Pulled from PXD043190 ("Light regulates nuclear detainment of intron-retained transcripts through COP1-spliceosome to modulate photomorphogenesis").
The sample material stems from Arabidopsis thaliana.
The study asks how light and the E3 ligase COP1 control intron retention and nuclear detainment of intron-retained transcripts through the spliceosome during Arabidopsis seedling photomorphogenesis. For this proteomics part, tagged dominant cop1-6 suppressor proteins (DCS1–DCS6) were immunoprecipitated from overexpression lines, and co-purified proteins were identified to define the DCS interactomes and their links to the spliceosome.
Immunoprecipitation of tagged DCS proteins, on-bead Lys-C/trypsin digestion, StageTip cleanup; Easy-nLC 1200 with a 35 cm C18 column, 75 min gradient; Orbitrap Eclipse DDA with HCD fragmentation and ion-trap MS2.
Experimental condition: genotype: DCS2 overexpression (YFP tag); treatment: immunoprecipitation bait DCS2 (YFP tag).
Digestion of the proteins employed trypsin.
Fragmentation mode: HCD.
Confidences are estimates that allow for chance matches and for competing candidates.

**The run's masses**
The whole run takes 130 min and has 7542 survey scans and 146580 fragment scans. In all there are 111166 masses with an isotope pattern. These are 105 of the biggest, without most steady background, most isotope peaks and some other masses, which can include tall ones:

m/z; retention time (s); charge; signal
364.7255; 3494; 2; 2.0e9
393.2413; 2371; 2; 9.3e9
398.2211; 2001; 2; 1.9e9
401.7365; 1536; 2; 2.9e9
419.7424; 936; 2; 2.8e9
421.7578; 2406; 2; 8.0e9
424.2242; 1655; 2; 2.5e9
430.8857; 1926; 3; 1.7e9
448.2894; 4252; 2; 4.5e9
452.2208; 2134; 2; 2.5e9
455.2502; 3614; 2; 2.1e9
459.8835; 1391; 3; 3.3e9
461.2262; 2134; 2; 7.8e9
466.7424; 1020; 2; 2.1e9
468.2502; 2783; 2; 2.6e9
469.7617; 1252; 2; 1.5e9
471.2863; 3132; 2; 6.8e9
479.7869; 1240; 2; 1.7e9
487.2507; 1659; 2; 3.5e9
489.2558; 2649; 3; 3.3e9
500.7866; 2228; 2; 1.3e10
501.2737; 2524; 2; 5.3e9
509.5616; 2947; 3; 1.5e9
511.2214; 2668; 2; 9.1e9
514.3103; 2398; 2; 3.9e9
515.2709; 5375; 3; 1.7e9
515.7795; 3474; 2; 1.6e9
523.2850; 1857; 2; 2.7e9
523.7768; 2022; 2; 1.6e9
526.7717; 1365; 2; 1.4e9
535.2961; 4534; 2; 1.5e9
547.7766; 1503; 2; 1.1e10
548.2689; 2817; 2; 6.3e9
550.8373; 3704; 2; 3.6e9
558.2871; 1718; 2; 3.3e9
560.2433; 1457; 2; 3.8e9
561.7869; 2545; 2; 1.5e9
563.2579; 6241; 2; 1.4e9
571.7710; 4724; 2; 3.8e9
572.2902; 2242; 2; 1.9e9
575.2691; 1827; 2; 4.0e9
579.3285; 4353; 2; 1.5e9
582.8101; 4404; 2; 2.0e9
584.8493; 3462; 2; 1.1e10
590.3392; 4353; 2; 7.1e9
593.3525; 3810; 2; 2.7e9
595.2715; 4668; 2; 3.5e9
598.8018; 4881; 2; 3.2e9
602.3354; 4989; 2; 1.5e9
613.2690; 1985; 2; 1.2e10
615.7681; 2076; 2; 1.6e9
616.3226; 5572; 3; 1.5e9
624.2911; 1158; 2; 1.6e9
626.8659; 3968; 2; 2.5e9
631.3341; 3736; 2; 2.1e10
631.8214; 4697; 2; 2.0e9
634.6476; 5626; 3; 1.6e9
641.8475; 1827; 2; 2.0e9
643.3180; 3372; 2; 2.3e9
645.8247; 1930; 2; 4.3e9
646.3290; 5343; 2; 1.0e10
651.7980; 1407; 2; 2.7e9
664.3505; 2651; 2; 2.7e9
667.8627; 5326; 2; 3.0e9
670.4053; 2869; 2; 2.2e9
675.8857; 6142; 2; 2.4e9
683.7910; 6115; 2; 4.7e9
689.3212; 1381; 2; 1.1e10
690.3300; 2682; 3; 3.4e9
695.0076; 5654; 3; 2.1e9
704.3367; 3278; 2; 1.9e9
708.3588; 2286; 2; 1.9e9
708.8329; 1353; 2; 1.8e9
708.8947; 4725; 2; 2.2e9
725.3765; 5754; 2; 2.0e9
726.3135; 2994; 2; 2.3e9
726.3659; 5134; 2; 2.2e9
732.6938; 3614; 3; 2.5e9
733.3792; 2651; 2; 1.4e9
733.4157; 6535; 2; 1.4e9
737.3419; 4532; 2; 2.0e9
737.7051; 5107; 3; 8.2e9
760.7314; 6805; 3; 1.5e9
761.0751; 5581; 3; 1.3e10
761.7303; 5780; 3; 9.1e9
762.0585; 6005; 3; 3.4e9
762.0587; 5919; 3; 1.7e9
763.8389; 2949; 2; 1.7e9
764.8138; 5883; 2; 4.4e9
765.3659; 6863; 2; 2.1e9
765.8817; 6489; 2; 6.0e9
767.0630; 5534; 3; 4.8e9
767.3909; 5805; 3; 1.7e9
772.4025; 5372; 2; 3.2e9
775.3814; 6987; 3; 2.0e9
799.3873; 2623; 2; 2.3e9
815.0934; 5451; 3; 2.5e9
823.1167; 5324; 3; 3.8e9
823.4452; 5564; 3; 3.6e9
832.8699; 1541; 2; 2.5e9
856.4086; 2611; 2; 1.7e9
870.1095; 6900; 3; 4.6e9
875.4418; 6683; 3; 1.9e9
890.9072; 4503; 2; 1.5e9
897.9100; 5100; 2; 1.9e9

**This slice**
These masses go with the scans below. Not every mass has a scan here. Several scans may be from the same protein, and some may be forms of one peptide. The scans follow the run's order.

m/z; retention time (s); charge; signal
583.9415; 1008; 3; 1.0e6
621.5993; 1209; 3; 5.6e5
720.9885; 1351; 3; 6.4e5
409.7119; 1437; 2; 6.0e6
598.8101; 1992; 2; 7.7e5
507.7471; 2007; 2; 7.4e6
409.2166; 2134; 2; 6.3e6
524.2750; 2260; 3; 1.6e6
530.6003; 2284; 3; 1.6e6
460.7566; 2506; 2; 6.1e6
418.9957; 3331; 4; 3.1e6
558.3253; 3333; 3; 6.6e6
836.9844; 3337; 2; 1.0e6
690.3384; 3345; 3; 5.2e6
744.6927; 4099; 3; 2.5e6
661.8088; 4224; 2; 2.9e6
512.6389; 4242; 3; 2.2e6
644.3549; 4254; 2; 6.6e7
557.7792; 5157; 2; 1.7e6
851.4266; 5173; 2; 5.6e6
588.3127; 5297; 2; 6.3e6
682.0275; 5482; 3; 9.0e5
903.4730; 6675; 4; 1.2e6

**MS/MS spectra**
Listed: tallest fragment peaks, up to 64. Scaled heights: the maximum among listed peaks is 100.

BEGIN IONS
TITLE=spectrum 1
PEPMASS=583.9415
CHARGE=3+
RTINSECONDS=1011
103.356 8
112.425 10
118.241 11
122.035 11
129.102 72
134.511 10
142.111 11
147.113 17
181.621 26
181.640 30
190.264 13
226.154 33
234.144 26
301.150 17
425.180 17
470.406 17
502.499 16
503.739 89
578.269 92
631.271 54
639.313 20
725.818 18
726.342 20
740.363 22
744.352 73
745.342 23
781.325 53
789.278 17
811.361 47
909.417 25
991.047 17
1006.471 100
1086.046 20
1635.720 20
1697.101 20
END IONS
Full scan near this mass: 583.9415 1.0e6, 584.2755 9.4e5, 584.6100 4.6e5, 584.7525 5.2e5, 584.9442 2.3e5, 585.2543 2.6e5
Match: KGDGDASLPKEDESSSK
Match confidence: near certain
From: Probable methyltransferase PMT26 (At5g64030, Q8L7V3)
Matched peaks: 129.102 y1-H2O; 147.113 y1; 226.154 internal PK; 234.144 y2; 301.150 b3; 503.739 y9++; 578.269 prec-NH3+++; 631.271 b7; 639.313 y12++; 726.342 b8-H2O; 744.352 b8; 781.325 y7; 811.361 y16++; 909.417 y8; 1006.471 y9

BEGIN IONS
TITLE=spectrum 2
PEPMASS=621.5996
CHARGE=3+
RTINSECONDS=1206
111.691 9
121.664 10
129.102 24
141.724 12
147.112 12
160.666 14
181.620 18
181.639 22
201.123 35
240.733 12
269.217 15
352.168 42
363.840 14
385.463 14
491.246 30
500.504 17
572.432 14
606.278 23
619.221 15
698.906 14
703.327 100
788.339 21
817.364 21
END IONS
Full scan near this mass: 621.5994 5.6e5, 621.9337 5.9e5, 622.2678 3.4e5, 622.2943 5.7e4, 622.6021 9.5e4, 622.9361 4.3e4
Match: DLKDNSDEENPDTNEK
Match confidence: very likely
From: Probable methyltransferase PMT26 (At5g64030, Q8L7V3)
Matched peaks: 129.102 y1-H2O; 147.112 y1; 201.123 a2; 352.168 y6++; 491.246 y4; 606.278 y5; 703.327 y6; 788.339 b7; 817.364 y7

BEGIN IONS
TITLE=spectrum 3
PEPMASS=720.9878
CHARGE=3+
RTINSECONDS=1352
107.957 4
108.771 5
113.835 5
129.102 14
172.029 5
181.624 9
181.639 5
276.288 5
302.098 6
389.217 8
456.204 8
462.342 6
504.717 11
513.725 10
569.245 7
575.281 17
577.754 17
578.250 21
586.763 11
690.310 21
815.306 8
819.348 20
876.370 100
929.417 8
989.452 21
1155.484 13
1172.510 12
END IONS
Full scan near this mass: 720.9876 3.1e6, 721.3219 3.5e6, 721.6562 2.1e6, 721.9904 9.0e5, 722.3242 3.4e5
Match: QTKPETEDNELGEDGENQK
Match confidence: very likely
From: Probable methyltransferase PMT26 (At5g64030, Q8L7V3)
Matched peaks: 129.102 y1-H2O; 302.098 internal GED; 389.217 y3; 456.204 b8-H2O++; 513.725 b9-NH3++; 575.281 y5; 577.754 b10-H2O++; 578.250 b10-NH3++; 586.763 b10++; 690.310 y6; 819.348 y7; 876.370 y8; 929.417 b8; 989.452 y9; 1155.484 b10-NH3; 1172.510 b10

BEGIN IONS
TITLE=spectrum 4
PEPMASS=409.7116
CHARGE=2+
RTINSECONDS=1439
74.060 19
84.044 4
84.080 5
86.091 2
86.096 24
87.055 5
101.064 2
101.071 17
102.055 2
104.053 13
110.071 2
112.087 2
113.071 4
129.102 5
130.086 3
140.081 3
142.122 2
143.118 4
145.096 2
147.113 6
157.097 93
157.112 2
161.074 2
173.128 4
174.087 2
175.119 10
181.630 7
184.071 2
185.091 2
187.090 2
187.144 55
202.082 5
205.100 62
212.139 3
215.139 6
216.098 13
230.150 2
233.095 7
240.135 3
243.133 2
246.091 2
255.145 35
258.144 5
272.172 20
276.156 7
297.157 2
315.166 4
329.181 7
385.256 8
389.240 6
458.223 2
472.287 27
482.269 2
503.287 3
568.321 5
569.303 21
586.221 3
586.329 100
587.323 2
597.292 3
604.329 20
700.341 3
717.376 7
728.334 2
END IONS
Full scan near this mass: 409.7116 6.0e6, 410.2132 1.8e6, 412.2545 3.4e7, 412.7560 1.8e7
Match: TMNSLPR
Match confidence: very likely
From: AT4g02720/T10P11_1 (MAS2, Q8S9I4)
Matched peaks: 74.060 a1; 86.096 immonium L/I; 87.055 immonium N; 104.053 immonium M; 112.087 immonium R-NH3; 174.087 internal NS-CO; 175.119 y1; 184.071 internal NS-H2O; 202.082 internal NS; 205.100 a2; 233.095 b2; 246.091 internal MN; 255.145 y2-NH3; 272.172 y2; 297.157 internal NSL-H2O; 315.166 internal NSL; 385.256 y3; 472.287 y4; 568.321 y5-H2O; 569.303 y5-NH3; 586.329 y5; 700.341 y6-NH3; 717.376 y6

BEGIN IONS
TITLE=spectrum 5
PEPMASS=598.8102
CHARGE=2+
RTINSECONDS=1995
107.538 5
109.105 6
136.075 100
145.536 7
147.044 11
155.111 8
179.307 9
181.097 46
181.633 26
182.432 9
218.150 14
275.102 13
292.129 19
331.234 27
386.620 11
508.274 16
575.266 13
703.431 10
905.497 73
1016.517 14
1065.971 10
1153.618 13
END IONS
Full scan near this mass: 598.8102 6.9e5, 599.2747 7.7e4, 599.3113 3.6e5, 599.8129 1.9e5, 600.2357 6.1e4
Match: YQSDSSVVIAK
Match confidence: very likely
From: Protein disulfide isomerase-like 1-1 (PDIL1-1, Q9XI01)
Matched peaks: 136.075 immonium Y; 218.150 y2; 275.102 b2-NH3; 292.129 b2; 331.234 y3; 508.274 y10-H2O++; 703.431 y7; 905.497 y9; 1016.517 y10-NH3

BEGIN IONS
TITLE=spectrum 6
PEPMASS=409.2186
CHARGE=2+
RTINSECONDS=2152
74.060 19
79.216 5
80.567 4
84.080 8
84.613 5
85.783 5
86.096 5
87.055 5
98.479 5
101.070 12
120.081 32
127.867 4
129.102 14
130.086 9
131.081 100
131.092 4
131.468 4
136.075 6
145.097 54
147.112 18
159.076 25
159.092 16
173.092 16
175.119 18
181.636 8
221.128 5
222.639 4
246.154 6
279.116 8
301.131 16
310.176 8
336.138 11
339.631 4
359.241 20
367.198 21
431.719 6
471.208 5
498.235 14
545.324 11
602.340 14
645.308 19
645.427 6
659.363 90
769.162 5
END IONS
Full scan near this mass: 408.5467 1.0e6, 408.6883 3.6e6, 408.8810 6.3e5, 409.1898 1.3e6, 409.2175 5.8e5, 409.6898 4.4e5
Match: SAGGWLAR
Match confidence: near certain
From: GPI inositol-deacylase (At5g17670, A0A5S9Y515)
Matched peaks: 86.096 immonium L/I; 131.081 a2; 159.076 b2; 159.092 immonium W; 175.119 y1; 246.154 y2; 301.131 internal GGW; 359.241 y3; 545.324 y4; 602.340 y5; 659.363 y6

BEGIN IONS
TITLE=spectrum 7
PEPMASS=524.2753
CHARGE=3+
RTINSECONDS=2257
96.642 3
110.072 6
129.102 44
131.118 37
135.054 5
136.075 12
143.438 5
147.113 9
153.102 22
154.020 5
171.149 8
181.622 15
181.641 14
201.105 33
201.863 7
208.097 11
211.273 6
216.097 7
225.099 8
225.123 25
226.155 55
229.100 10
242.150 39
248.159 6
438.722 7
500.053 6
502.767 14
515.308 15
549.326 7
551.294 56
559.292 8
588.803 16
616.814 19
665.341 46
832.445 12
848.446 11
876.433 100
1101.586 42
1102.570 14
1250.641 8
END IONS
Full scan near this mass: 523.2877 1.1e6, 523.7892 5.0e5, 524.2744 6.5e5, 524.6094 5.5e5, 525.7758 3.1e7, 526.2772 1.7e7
Match: IQPMPKPDDTVTTK
Match confidence: near certain
From: hypothetical protein (At1g79390, A0A178WFR4)
Matched peaks: 129.102 y1-H2O; 147.113 y1; 201.105 internal PM-CO; 225.123 b2-NH3; 226.155 internal PK; 229.100 internal PM; 242.150 b2; 248.159 y2; 438.722 y8++; 502.767 y9++; 549.326 y5; 551.294 y10++; 616.814 y11++; 665.341 y12++; 876.433 y8; 1101.586 y10

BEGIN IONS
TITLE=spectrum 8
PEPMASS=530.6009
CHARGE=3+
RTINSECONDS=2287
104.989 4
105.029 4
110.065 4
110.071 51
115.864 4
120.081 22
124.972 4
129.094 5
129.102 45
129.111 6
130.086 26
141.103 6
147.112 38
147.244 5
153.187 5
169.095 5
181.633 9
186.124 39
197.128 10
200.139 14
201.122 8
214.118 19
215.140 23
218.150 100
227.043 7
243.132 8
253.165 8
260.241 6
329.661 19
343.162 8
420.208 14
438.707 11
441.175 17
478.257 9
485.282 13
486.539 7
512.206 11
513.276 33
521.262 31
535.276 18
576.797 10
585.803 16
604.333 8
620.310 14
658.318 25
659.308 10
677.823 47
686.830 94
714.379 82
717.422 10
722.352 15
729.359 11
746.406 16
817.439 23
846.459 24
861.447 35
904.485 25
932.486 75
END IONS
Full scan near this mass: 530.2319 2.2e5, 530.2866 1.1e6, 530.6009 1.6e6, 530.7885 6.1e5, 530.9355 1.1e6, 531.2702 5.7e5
Match: LRSELDFAHTSDAK
Match confidence: near certain
From: Protein disulfide isomerase-like 1-1 (PDIL1-1, Q9XI01)
Matched peaks: 110.071 immonium H; 120.081 immonium F; 129.102 y1-H2O; 130.086 y1-NH3; 147.112 y1; 200.139 y2-H2O; 201.122 y2-NH3; 215.140 internal EL-CO; 218.150 y2; 243.132 internal EL; 253.165 b2-NH3; 329.661 y6++; 420.208 y4; 438.707 y8++; 441.175 internal HTSD; 521.262 y5; 535.276 b9++; 576.797 b10-H2O++; 585.803 b10++; 620.310 b11-H2O++; 658.318 y6; 677.823 b12-H2O++; 686.830 b12++; 714.379 b6; 722.352 b13++; 729.359 y7; 861.447 b7; 904.485 a8; 932.486 b8

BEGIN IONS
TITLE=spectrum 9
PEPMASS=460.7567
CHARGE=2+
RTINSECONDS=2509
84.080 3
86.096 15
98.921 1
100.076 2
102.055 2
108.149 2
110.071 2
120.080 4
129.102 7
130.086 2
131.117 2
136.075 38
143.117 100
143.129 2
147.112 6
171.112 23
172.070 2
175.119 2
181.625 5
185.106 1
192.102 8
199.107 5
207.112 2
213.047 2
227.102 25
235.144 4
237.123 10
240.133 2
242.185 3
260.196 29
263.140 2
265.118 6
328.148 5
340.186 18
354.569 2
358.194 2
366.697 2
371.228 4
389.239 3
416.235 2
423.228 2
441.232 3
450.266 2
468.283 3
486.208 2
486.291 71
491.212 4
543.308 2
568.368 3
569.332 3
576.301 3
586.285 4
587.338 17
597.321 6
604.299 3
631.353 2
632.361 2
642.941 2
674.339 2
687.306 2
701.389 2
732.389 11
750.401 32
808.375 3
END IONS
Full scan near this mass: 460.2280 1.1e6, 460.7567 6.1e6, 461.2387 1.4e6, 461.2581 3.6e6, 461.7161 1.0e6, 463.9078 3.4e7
Match: AVYTPELK
Match confidence: near certain
From: GPI inositol-deacylase (At5g17670, A0A5S9Y515)
Matched peaks: 84.080 immonium K-NH3; 86.096 immonium L/I; 102.055 immonium E; 129.102 y1-H2O; 130.086 y1-NH3; 136.075 immonium Y; 143.117 a2; 147.112 y1; 171.112 b2; 199.107 internal TP; 227.102 internal PE; 235.144 internal VY-CO; 237.123 internal YT-CO; 242.185 y2-H2O; 260.196 y2; 263.140 internal VY; 265.118 internal YT; 328.148 internal TPE; 340.186 internal PEL; 366.697 y6-H2O++; 371.228 y3-H2O; 389.239 y3; 416.235 y7-H2O++; 441.232 internal TPEL; 468.283 y4-H2O; 486.291 y4; 491.212 internal YTPE; 569.332 y5-H2O; 587.338 y5; 732.389 y6-H2O; 750.401 y6

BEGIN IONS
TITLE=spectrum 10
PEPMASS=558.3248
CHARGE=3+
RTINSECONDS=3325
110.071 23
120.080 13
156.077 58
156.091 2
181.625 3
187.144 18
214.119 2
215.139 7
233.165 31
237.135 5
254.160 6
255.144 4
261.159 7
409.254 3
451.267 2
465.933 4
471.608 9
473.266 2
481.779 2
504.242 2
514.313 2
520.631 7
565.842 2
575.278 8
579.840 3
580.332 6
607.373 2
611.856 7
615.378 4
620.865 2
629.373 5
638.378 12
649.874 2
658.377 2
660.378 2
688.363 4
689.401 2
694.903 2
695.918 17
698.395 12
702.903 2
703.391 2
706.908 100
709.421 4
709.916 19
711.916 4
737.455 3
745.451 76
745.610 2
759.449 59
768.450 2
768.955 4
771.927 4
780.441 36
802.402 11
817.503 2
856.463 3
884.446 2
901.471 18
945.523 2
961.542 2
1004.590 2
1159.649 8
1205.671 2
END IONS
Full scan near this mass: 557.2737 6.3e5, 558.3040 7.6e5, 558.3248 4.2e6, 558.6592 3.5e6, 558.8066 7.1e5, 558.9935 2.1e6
Match: IFPRPTSGPLRPVVH
Match confidence: near certain
From: Large ribosomal subunit protein eL13z (RPL13B, P41127) (or a close relative)
Matched peaks: 110.071 immonium H; 120.080 immonium F; 156.077 y1; 233.165 a2; 237.135 y2-H2O; 254.160 internal PR; 255.144 y2; 261.159 b2; 409.254 y7++; 451.267 y4; 471.608 y13+++; 514.313 b4; 520.631 y14+++; 580.332 y11++; 607.373 y5; 611.856 b11++; 649.874 y12-NH3++; 658.377 y12++; 660.378 b12++; 698.395 y13-NH3++; 706.908 y13++; 709.916 b13++; 759.449 b14++; 771.927 y14-NH3++; 780.441 y14++; 817.503 y7; 856.463 b8; 1159.649 y11; 1205.671 b11-NH3

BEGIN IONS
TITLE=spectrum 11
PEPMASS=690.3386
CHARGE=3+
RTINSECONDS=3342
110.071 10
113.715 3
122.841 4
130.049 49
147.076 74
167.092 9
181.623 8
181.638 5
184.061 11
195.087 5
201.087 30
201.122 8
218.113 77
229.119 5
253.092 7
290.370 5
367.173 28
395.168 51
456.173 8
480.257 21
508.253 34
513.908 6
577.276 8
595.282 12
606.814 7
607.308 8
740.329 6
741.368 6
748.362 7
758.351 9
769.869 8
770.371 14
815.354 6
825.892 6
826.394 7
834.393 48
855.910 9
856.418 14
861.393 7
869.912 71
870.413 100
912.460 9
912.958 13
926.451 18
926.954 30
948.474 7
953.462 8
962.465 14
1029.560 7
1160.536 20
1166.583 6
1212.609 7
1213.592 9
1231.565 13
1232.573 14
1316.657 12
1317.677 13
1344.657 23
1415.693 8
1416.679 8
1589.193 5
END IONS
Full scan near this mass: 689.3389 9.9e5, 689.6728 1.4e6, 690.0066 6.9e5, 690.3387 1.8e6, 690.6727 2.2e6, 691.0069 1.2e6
Match: AEGHISYGGALRPGEGDAIAQ
Match confidence: near certain
From: AT4g02720/T10P11_1 (MAS2, Q8S9I4)
Matched peaks: 110.071 immonium H; 130.049 y1-NH3; 147.076 y1; 167.092 internal GH-CO; 195.087 internal GH; 201.087 b2; 201.122 internal IS; 218.113 y2; 367.173 a4; 395.168 b4; 456.173 internal PGEGD; 480.257 a5; 508.253 b5; 577.276 b6-H2O; 595.282 b6; 606.814 b12++; 740.329 b7-H2O; 748.362 b15++; 758.351 b7; 834.393 b17++; 861.393 b18-NH3++; 869.912 b18++; 870.413 b18++ iso1; 926.451 b19++; 926.954 b19++ iso1; 953.462 b20-NH3++; 1212.609 b12

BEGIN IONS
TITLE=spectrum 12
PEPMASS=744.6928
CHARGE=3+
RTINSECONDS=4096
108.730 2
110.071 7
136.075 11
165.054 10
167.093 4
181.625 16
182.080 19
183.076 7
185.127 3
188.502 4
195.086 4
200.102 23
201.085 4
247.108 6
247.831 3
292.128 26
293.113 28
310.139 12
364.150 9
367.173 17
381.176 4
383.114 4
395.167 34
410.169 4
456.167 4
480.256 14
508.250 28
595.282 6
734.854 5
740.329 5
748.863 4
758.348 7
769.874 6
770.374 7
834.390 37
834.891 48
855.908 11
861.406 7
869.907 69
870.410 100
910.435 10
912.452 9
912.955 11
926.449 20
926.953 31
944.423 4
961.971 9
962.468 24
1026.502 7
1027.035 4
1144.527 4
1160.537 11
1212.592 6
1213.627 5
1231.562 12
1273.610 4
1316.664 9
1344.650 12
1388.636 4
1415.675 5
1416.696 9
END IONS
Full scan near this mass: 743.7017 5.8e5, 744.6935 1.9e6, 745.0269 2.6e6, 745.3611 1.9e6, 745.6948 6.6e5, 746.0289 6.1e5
Relative to scan 11, the neutral mass is about 163.06 Da heavier. The peaks in common include that scan's b2, b4, b5, b6, b7, b17++, b18++ and b19++. Shifted by that mass: that scan's y1 to 310.139 (y2 here), y2 to 381.176 (y3 here).
Match: AEGHISYGGALRPGEGDAIAQY
Match confidence: near certain
From: AT4g02720/T10P11_1 (MAS2, Q8S9I4)
Matched peaks: 110.071 immonium H; 136.075 immonium Y; 167.093 internal GH-CO; 182.080 y1; 183.076 b2-H2O; 185.127 internal AL; 195.086 internal GH; 200.102 internal AQ; 201.085 b2; 292.128 y2-H2O; 293.113 y2-NH3; 310.139 y2; 364.150 y3-NH3; 367.173 a4; 381.176 y3; 395.167 b4; 480.256 a5; 508.250 b5; 595.282 b6; 740.329 b7-H2O; 758.348 b7; 834.390 b17++; 834.891 b17++ iso1; 869.907 b18++; 870.410 b18++ iso1; 926.449 b19++; 926.953 b19++ iso1; 961.971 b20++

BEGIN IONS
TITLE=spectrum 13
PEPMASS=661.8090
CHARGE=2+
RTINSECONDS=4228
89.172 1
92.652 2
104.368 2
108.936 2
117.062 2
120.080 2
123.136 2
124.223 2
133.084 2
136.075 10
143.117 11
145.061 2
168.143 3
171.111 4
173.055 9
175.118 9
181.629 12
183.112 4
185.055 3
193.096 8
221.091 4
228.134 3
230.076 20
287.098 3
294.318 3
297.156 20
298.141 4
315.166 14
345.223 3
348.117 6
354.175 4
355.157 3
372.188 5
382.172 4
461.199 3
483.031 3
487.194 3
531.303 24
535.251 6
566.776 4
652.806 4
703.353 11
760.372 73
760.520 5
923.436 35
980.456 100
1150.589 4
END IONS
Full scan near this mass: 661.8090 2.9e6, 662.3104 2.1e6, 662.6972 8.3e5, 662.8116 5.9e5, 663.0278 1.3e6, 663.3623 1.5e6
Match: GDGLGYGGDWAVR
Match confidence: near certain
From: Mannosyl-oligosaccharide glucosidase GCS1 (GCS1, F4HTM3)
Matched peaks: 136.075 immonium Y; 143.117 internal GL-CO; 145.061 a2; 171.111 internal GL; 173.055 b2; 175.118 y1; 193.096 internal GY-CO; 221.091 internal GY; 228.134 internal GLG; 230.076 b3; 345.223 y3; 382.172 b5-H2O; 531.303 y4; 566.776 y11-H2O++; 652.806 prec-H2O++; 703.353 y6; 760.372 y7; 923.436 y8; 980.456 y9

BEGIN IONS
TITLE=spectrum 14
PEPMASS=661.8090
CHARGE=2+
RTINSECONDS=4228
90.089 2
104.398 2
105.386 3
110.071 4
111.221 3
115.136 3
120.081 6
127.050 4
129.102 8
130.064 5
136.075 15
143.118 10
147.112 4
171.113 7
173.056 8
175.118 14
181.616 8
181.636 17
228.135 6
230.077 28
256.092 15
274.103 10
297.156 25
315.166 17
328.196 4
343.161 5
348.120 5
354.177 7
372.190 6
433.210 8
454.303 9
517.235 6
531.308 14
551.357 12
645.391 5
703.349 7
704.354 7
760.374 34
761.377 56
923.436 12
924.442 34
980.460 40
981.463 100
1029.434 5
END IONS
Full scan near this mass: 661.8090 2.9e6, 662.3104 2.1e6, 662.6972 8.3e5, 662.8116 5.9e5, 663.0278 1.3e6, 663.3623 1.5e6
The same precursor as scan 13 and at about the same time. Shared peaks include scan 13's b2, b3, y1, y4, y6, y7, y8 and y9.
Match: GDGLGYGGDWAVR
Match confidence: near certain
From: Mannosyl-oligosaccharide glucosidase GCS1 (GCS1, F4HTM3)
Matched peaks: 136.075 immonium Y; 173.056 b2; 175.118 y1; 228.135 internal GLG; 230.077 b3; 315.166 a4; 328.196 y3-NH3; 343.161 b4; 531.308 y4; 703.349 y6; 760.374 y7; 923.436 y8; 980.460 y9

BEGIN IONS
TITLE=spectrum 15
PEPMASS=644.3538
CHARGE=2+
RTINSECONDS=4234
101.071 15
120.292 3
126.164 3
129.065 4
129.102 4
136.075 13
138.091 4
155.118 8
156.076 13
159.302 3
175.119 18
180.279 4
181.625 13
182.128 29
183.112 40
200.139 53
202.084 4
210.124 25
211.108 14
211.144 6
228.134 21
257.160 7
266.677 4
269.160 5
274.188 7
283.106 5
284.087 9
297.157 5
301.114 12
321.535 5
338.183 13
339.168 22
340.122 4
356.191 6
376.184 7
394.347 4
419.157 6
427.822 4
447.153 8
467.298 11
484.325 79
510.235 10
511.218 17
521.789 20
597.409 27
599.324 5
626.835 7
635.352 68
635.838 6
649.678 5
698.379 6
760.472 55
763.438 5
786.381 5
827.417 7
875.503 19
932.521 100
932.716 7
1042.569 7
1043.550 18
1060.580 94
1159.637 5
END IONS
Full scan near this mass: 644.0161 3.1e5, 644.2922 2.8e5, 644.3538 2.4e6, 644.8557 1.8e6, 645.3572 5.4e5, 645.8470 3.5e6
Match: QVQGDYLPIVR
Match confidence: near certain
From: Large ribosomal subunit protein eL13z (RPL13B, P41127)
Matched peaks: 101.071 a1; 136.075 immonium Y; 175.119 y1; 200.139 a2; 210.124 b2-H2O; 211.108 b2-NH3; 211.144 internal LP; 228.134 b2; 257.160 y2-NH3; 274.188 y2; 301.114 internal QGD; 338.183 b3-H2O; 339.168 b3-NH3; 356.191 b3; 467.298 y4-NH3; 484.325 y4; 510.235 b5-H2O; 511.218 b5-NH3; 521.789 y9-H2O++; 597.409 y5; 635.352 prec-H2O++; 635.838 prec-NH3++; 760.472 y6; 786.381 b7-H2O; 875.503 y7; 932.521 y8; 1042.569 y9-H2O; 1043.550 y9-NH3; 1060.580 y9

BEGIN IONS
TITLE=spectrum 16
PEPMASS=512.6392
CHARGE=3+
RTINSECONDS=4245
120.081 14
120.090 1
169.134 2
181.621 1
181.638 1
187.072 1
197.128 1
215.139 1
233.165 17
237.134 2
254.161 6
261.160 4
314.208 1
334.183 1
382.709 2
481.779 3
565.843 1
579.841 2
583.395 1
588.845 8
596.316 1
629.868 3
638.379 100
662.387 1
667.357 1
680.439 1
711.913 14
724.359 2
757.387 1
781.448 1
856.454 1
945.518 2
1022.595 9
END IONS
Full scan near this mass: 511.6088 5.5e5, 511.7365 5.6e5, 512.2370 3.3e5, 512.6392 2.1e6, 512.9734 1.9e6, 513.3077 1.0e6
Against scan 10, the neutral mass is about 137.06 Da lighter. The peaks in common include scan 10's b2 and b8. Shifted by that mass, divided by the ion's charge: scan 10's y4 to 314.208 (y3 here), y7 to 680.439 (y6 here), y11 to 1022.595 (y10 here), y13++ to 638.379 (y12++ here), y14++ to 711.913 (y13++ here).
Match: IFPRPTSGPLRPVV
Match confidence: very likely
From: Large ribosomal subunit protein eL13z (RPL13B, P41127) (or a close relative)
Matched peaks: 120.081 immonium F; 169.134 internal PV-CO; 197.128 internal PV; 233.165 a2; 254.161 internal PR; 261.160 b2; 314.208 y3; 583.395 y5; 596.316 internal PRPTSG; 629.868 y12-NH3++; 638.379 y12++; 680.439 y6; 711.913 y13++; 781.448 b7-H2O; 856.454 b8; 1022.595 y10

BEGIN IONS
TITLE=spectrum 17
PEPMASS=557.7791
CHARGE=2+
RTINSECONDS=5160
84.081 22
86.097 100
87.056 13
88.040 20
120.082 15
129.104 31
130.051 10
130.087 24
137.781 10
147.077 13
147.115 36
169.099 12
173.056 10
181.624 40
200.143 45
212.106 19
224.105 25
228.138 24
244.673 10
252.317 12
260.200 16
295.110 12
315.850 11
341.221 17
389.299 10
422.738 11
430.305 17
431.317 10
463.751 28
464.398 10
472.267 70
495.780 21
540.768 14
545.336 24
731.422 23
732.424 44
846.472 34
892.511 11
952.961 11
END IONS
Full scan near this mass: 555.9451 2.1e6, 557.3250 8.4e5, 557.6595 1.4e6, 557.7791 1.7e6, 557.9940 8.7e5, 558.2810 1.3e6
Match: DGPNWDGLLK
Match confidence: very likely
From: F3L24.22 protein (F3L24.22, Q9SR28)
Matched peaks: 84.081 immonium K-NH3; 86.097 immonium L/I; 87.056 immonium N; 88.040 a1; 129.104 y1-H2O; 130.087 y1-NH3; 147.115 y1; 173.056 b2; 260.200 y2; 430.305 y4; 545.336 y5; 731.422 y6

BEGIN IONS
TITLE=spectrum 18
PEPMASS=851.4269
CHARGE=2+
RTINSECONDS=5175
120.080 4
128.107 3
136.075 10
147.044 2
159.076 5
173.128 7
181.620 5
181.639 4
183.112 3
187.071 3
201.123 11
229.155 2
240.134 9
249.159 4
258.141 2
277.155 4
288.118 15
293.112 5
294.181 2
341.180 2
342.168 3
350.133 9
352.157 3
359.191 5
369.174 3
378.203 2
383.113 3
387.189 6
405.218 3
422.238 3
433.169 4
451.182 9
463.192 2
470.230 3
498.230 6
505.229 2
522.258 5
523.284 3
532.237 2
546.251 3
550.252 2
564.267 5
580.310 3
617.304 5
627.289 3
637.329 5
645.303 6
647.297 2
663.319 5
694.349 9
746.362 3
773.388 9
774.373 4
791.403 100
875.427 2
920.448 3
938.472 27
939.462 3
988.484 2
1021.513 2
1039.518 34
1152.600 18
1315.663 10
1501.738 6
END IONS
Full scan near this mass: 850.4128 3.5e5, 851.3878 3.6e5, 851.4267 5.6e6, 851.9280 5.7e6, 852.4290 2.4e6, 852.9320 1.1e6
Match: VTGEYLTFPGGGTQFK
Match confidence: near certain
From: Probable methyltransferase PMT26 (At5g64030, Q8L7V3)
Matched peaks: 120.080 immonium F; 136.075 immonium Y; 159.076 internal TG; 173.128 a2; 183.112 b2-H2O; 187.071 internal GE; 201.123 b2; 240.134 b3-H2O; 258.141 b3; 277.155 y2-NH3; 288.118 internal TGE; 293.112 internal EY; 294.181 y2; 350.133 internal GEY; 359.191 a4; 369.174 b4-H2O; 378.203 internal YLT; 387.189 b4; 405.218 y3-NH3; 422.238 y3; 451.182 internal TGEY; 498.230 internal PGGGTQ; 522.258 a5; 523.284 y4; 532.237 b5-H2O; 550.252 b5; 580.310 y5; 637.329 y6; 694.349 y7; 746.362 b7-H2O; 773.388 y8-H2O; 774.373 y8-NH3; 791.403 y8; 938.472 y9; 1021.513 y10-H2O; 1039.518 y10; 1152.600 y11; 1315.663 y12; 1501.738 y14

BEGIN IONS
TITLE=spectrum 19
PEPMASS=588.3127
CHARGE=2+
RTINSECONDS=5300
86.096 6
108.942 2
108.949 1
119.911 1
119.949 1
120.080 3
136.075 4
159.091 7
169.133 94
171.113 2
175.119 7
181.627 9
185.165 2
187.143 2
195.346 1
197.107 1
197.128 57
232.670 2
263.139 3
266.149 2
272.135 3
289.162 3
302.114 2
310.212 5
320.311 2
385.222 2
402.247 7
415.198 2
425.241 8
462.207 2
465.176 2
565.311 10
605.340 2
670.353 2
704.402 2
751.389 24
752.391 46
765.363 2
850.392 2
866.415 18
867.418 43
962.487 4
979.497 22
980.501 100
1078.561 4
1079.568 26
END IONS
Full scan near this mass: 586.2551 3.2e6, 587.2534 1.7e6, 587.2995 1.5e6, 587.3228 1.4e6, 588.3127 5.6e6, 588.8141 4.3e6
Match: PVLDWYLNR
Match confidence: near certain
From: GPI inositol-deacylase (At5g17670, A0A5S9Y515)
Matched peaks: 86.096 immonium L/I; 136.075 immonium Y; 159.091 immonium W; 169.133 a2; 175.119 y1; 197.128 b2; 272.135 y2-NH3; 289.162 y2; 302.114 internal DW; 310.212 b3; 385.222 y3-NH3; 402.247 y3; 415.198 internal LDW; 425.241 b4; 465.176 internal DWY; 565.311 y4; 751.389 y5; 866.415 y6; 962.487 y7-NH3; 979.497 y7; 1078.561 y8

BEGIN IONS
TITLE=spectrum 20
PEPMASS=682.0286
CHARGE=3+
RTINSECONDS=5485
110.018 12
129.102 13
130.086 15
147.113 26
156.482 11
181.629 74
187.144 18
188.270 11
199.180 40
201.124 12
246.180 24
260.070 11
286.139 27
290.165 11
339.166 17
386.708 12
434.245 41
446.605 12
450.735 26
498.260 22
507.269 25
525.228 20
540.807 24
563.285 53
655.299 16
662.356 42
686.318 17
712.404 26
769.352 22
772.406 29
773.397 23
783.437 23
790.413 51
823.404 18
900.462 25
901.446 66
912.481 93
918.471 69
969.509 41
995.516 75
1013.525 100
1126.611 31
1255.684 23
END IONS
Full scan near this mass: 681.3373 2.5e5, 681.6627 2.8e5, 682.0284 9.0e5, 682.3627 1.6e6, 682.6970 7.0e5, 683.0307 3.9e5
Match: LIVRDDAETIQQVEGMVK
Match confidence: near certain
From: Probable methyltransferase PMT26 (At5g64030, Q8L7V3)
Matched peaks: 129.102 y1-H2O; 130.086 y1-NH3; 147.113 y1; 199.180 a2; 246.180 y2; 286.139 internal VEG; 386.708 y7-H2O++; 434.245 y4; 450.735 y8-H2O++; 498.260 b9-H2O++; 507.269 b9++; 563.285 y5; 662.356 y6; 712.404 b6; 772.406 y7-H2O; 783.437 b7; 790.413 y7; 900.462 y8-H2O; 901.446 y8-NH3; 912.481 b8; 918.471 y8; 995.516 b9-H2O; 1013.525 b9; 1126.611 b10

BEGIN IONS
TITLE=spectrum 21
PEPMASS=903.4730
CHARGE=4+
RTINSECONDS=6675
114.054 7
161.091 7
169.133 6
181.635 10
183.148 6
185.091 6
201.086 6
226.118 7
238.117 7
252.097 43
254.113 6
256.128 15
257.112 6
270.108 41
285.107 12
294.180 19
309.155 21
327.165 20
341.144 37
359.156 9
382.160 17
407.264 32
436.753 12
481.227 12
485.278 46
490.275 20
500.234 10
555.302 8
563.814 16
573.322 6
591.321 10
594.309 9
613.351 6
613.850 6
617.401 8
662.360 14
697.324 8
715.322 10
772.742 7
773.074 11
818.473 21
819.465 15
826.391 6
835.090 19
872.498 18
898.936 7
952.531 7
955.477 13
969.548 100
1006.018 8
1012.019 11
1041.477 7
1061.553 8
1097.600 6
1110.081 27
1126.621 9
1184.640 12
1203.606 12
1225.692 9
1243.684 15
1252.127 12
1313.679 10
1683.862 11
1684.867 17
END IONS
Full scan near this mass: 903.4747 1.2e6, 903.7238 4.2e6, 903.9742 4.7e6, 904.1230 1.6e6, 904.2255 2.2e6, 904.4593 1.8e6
Match: (ac)-ASSAPPVLPISNPQTVPSAAPSSVESQPPIATPAFR
Match confidence: very likely
From: PRA1 family protein B4 (PRA1B4, O80915)
Matched peaks: 114.054 b1; 201.086 b2; 238.117 internal SAP-H2O; 256.128 internal SAP; 270.108 b3-H2O; 294.180 internal PPV; 309.155 internal PQT-H2O; 327.165 internal PQT; 341.144 b4-H2O; 359.156 b4; 407.264 internal PPVL; 436.753 y8++; 485.278 y9++; 490.275 y4; 500.234 internal PSSVE; 591.321 y5; 617.401 internal PPVLPI; 662.360 y6; 872.498 y8; 952.531 y9-NH3; 969.548 y9; 1097.600 y10; 1184.640 y11; 1313.679 y12; 1683.862 y16; 1684.867 y16 iso1

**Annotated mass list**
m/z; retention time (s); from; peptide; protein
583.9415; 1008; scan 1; KGDGDASLPKEDESSSK; At5g64030
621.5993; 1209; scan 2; DLKDNSDEENPDTNEK; At5g64030
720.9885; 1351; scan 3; QTKPETEDNELGEDGENQK; At5g64030
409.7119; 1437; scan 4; TMNSLPR; MAS2
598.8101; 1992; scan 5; YQSDSSVVIAK; PDIL1-1
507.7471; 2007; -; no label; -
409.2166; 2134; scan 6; SAGGWLAR; GPI inositol-deacylase (A0A5S9Y515)
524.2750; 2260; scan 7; IQPMPKPDDTVTTK; hypothetical protein (A0A178WFR4)
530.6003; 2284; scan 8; LRSELDFAHTSDAK; PDIL1-1
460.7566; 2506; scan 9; AVYTPELK; GPI inositol-deacylase (A0A5S9Y515)
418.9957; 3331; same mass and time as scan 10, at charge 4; IFPRPTSGPLRPVVH; RPL13B (or a close relative)
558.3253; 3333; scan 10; IFPRPTSGPLRPVVH; RPL13B (or a close relative)
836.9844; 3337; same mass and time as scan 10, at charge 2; IFPRPTSGPLRPVVH; RPL13B (or a close relative)
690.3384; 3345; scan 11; AEGHISYGGALRPGEGDAIAQ; MAS2
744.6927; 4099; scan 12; AEGHISYGGALRPGEGDAIAQY; MAS2
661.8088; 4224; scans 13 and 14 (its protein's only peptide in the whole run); GDGLGYGGDWAVR; GCS1 (rests on one peptide)
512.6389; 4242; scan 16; IFPRPTSGPLRPVV; RPL13B (or a close relative)
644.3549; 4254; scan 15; QVQGDYLPIVR; RPL13B
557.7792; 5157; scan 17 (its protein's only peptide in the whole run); DGPNWDGLLK; F3L24.22 (rests on one peptide)
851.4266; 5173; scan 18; VTGEYLTFPGGGTQFK; At5g64030
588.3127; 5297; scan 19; PVLDWYLNR; GPI inositol-deacylase (A0A5S9Y515)
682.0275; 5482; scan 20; LIVRDDAETIQQVEGMVK; At5g64030
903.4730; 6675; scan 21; (ac)-ASSAPPVLPISNPQTVPSAAPSSVESQPPIATPAFR; PRA1B4

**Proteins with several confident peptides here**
- Scans 1, 2, 3, 18 and 20: 5 peptides of Probable methyltransferase PMT26 (At5g64030, Q8L7V3). These scans cover residues 89-105, 156-190, 385-400 and 774-791 of its 829 residues.
- Scans 4, 11 and 12: 3 peptides of AT4g02720/T10P11_1 (MAS2, Q8S9I4). These scans cover residues 2-8 and 295-316 of its 422 residues.
- Scans 5 and 8: 2 peptides of Protein disulfide isomerase-like 1-1 (PDIL1-1, Q9XI01). These scans cover residues 186-199 and 421-431 of its 501 residues.
- Scans 6, 9 and 19: 3 peptides of GPI inositol-deacylase (At5g17670, A0A5S9Y515). These scans cover residues 93-101, 124-131 and 180-187 of its 309 residues.
- Scans 10, 15 and 16: 3 peptides of Large ribosomal subunit protein eL13z (RPL13B, P41127). These scans cover residues 44-58 and 147-157 of its 206 residues. 2 of the peptides could also come from a close relative.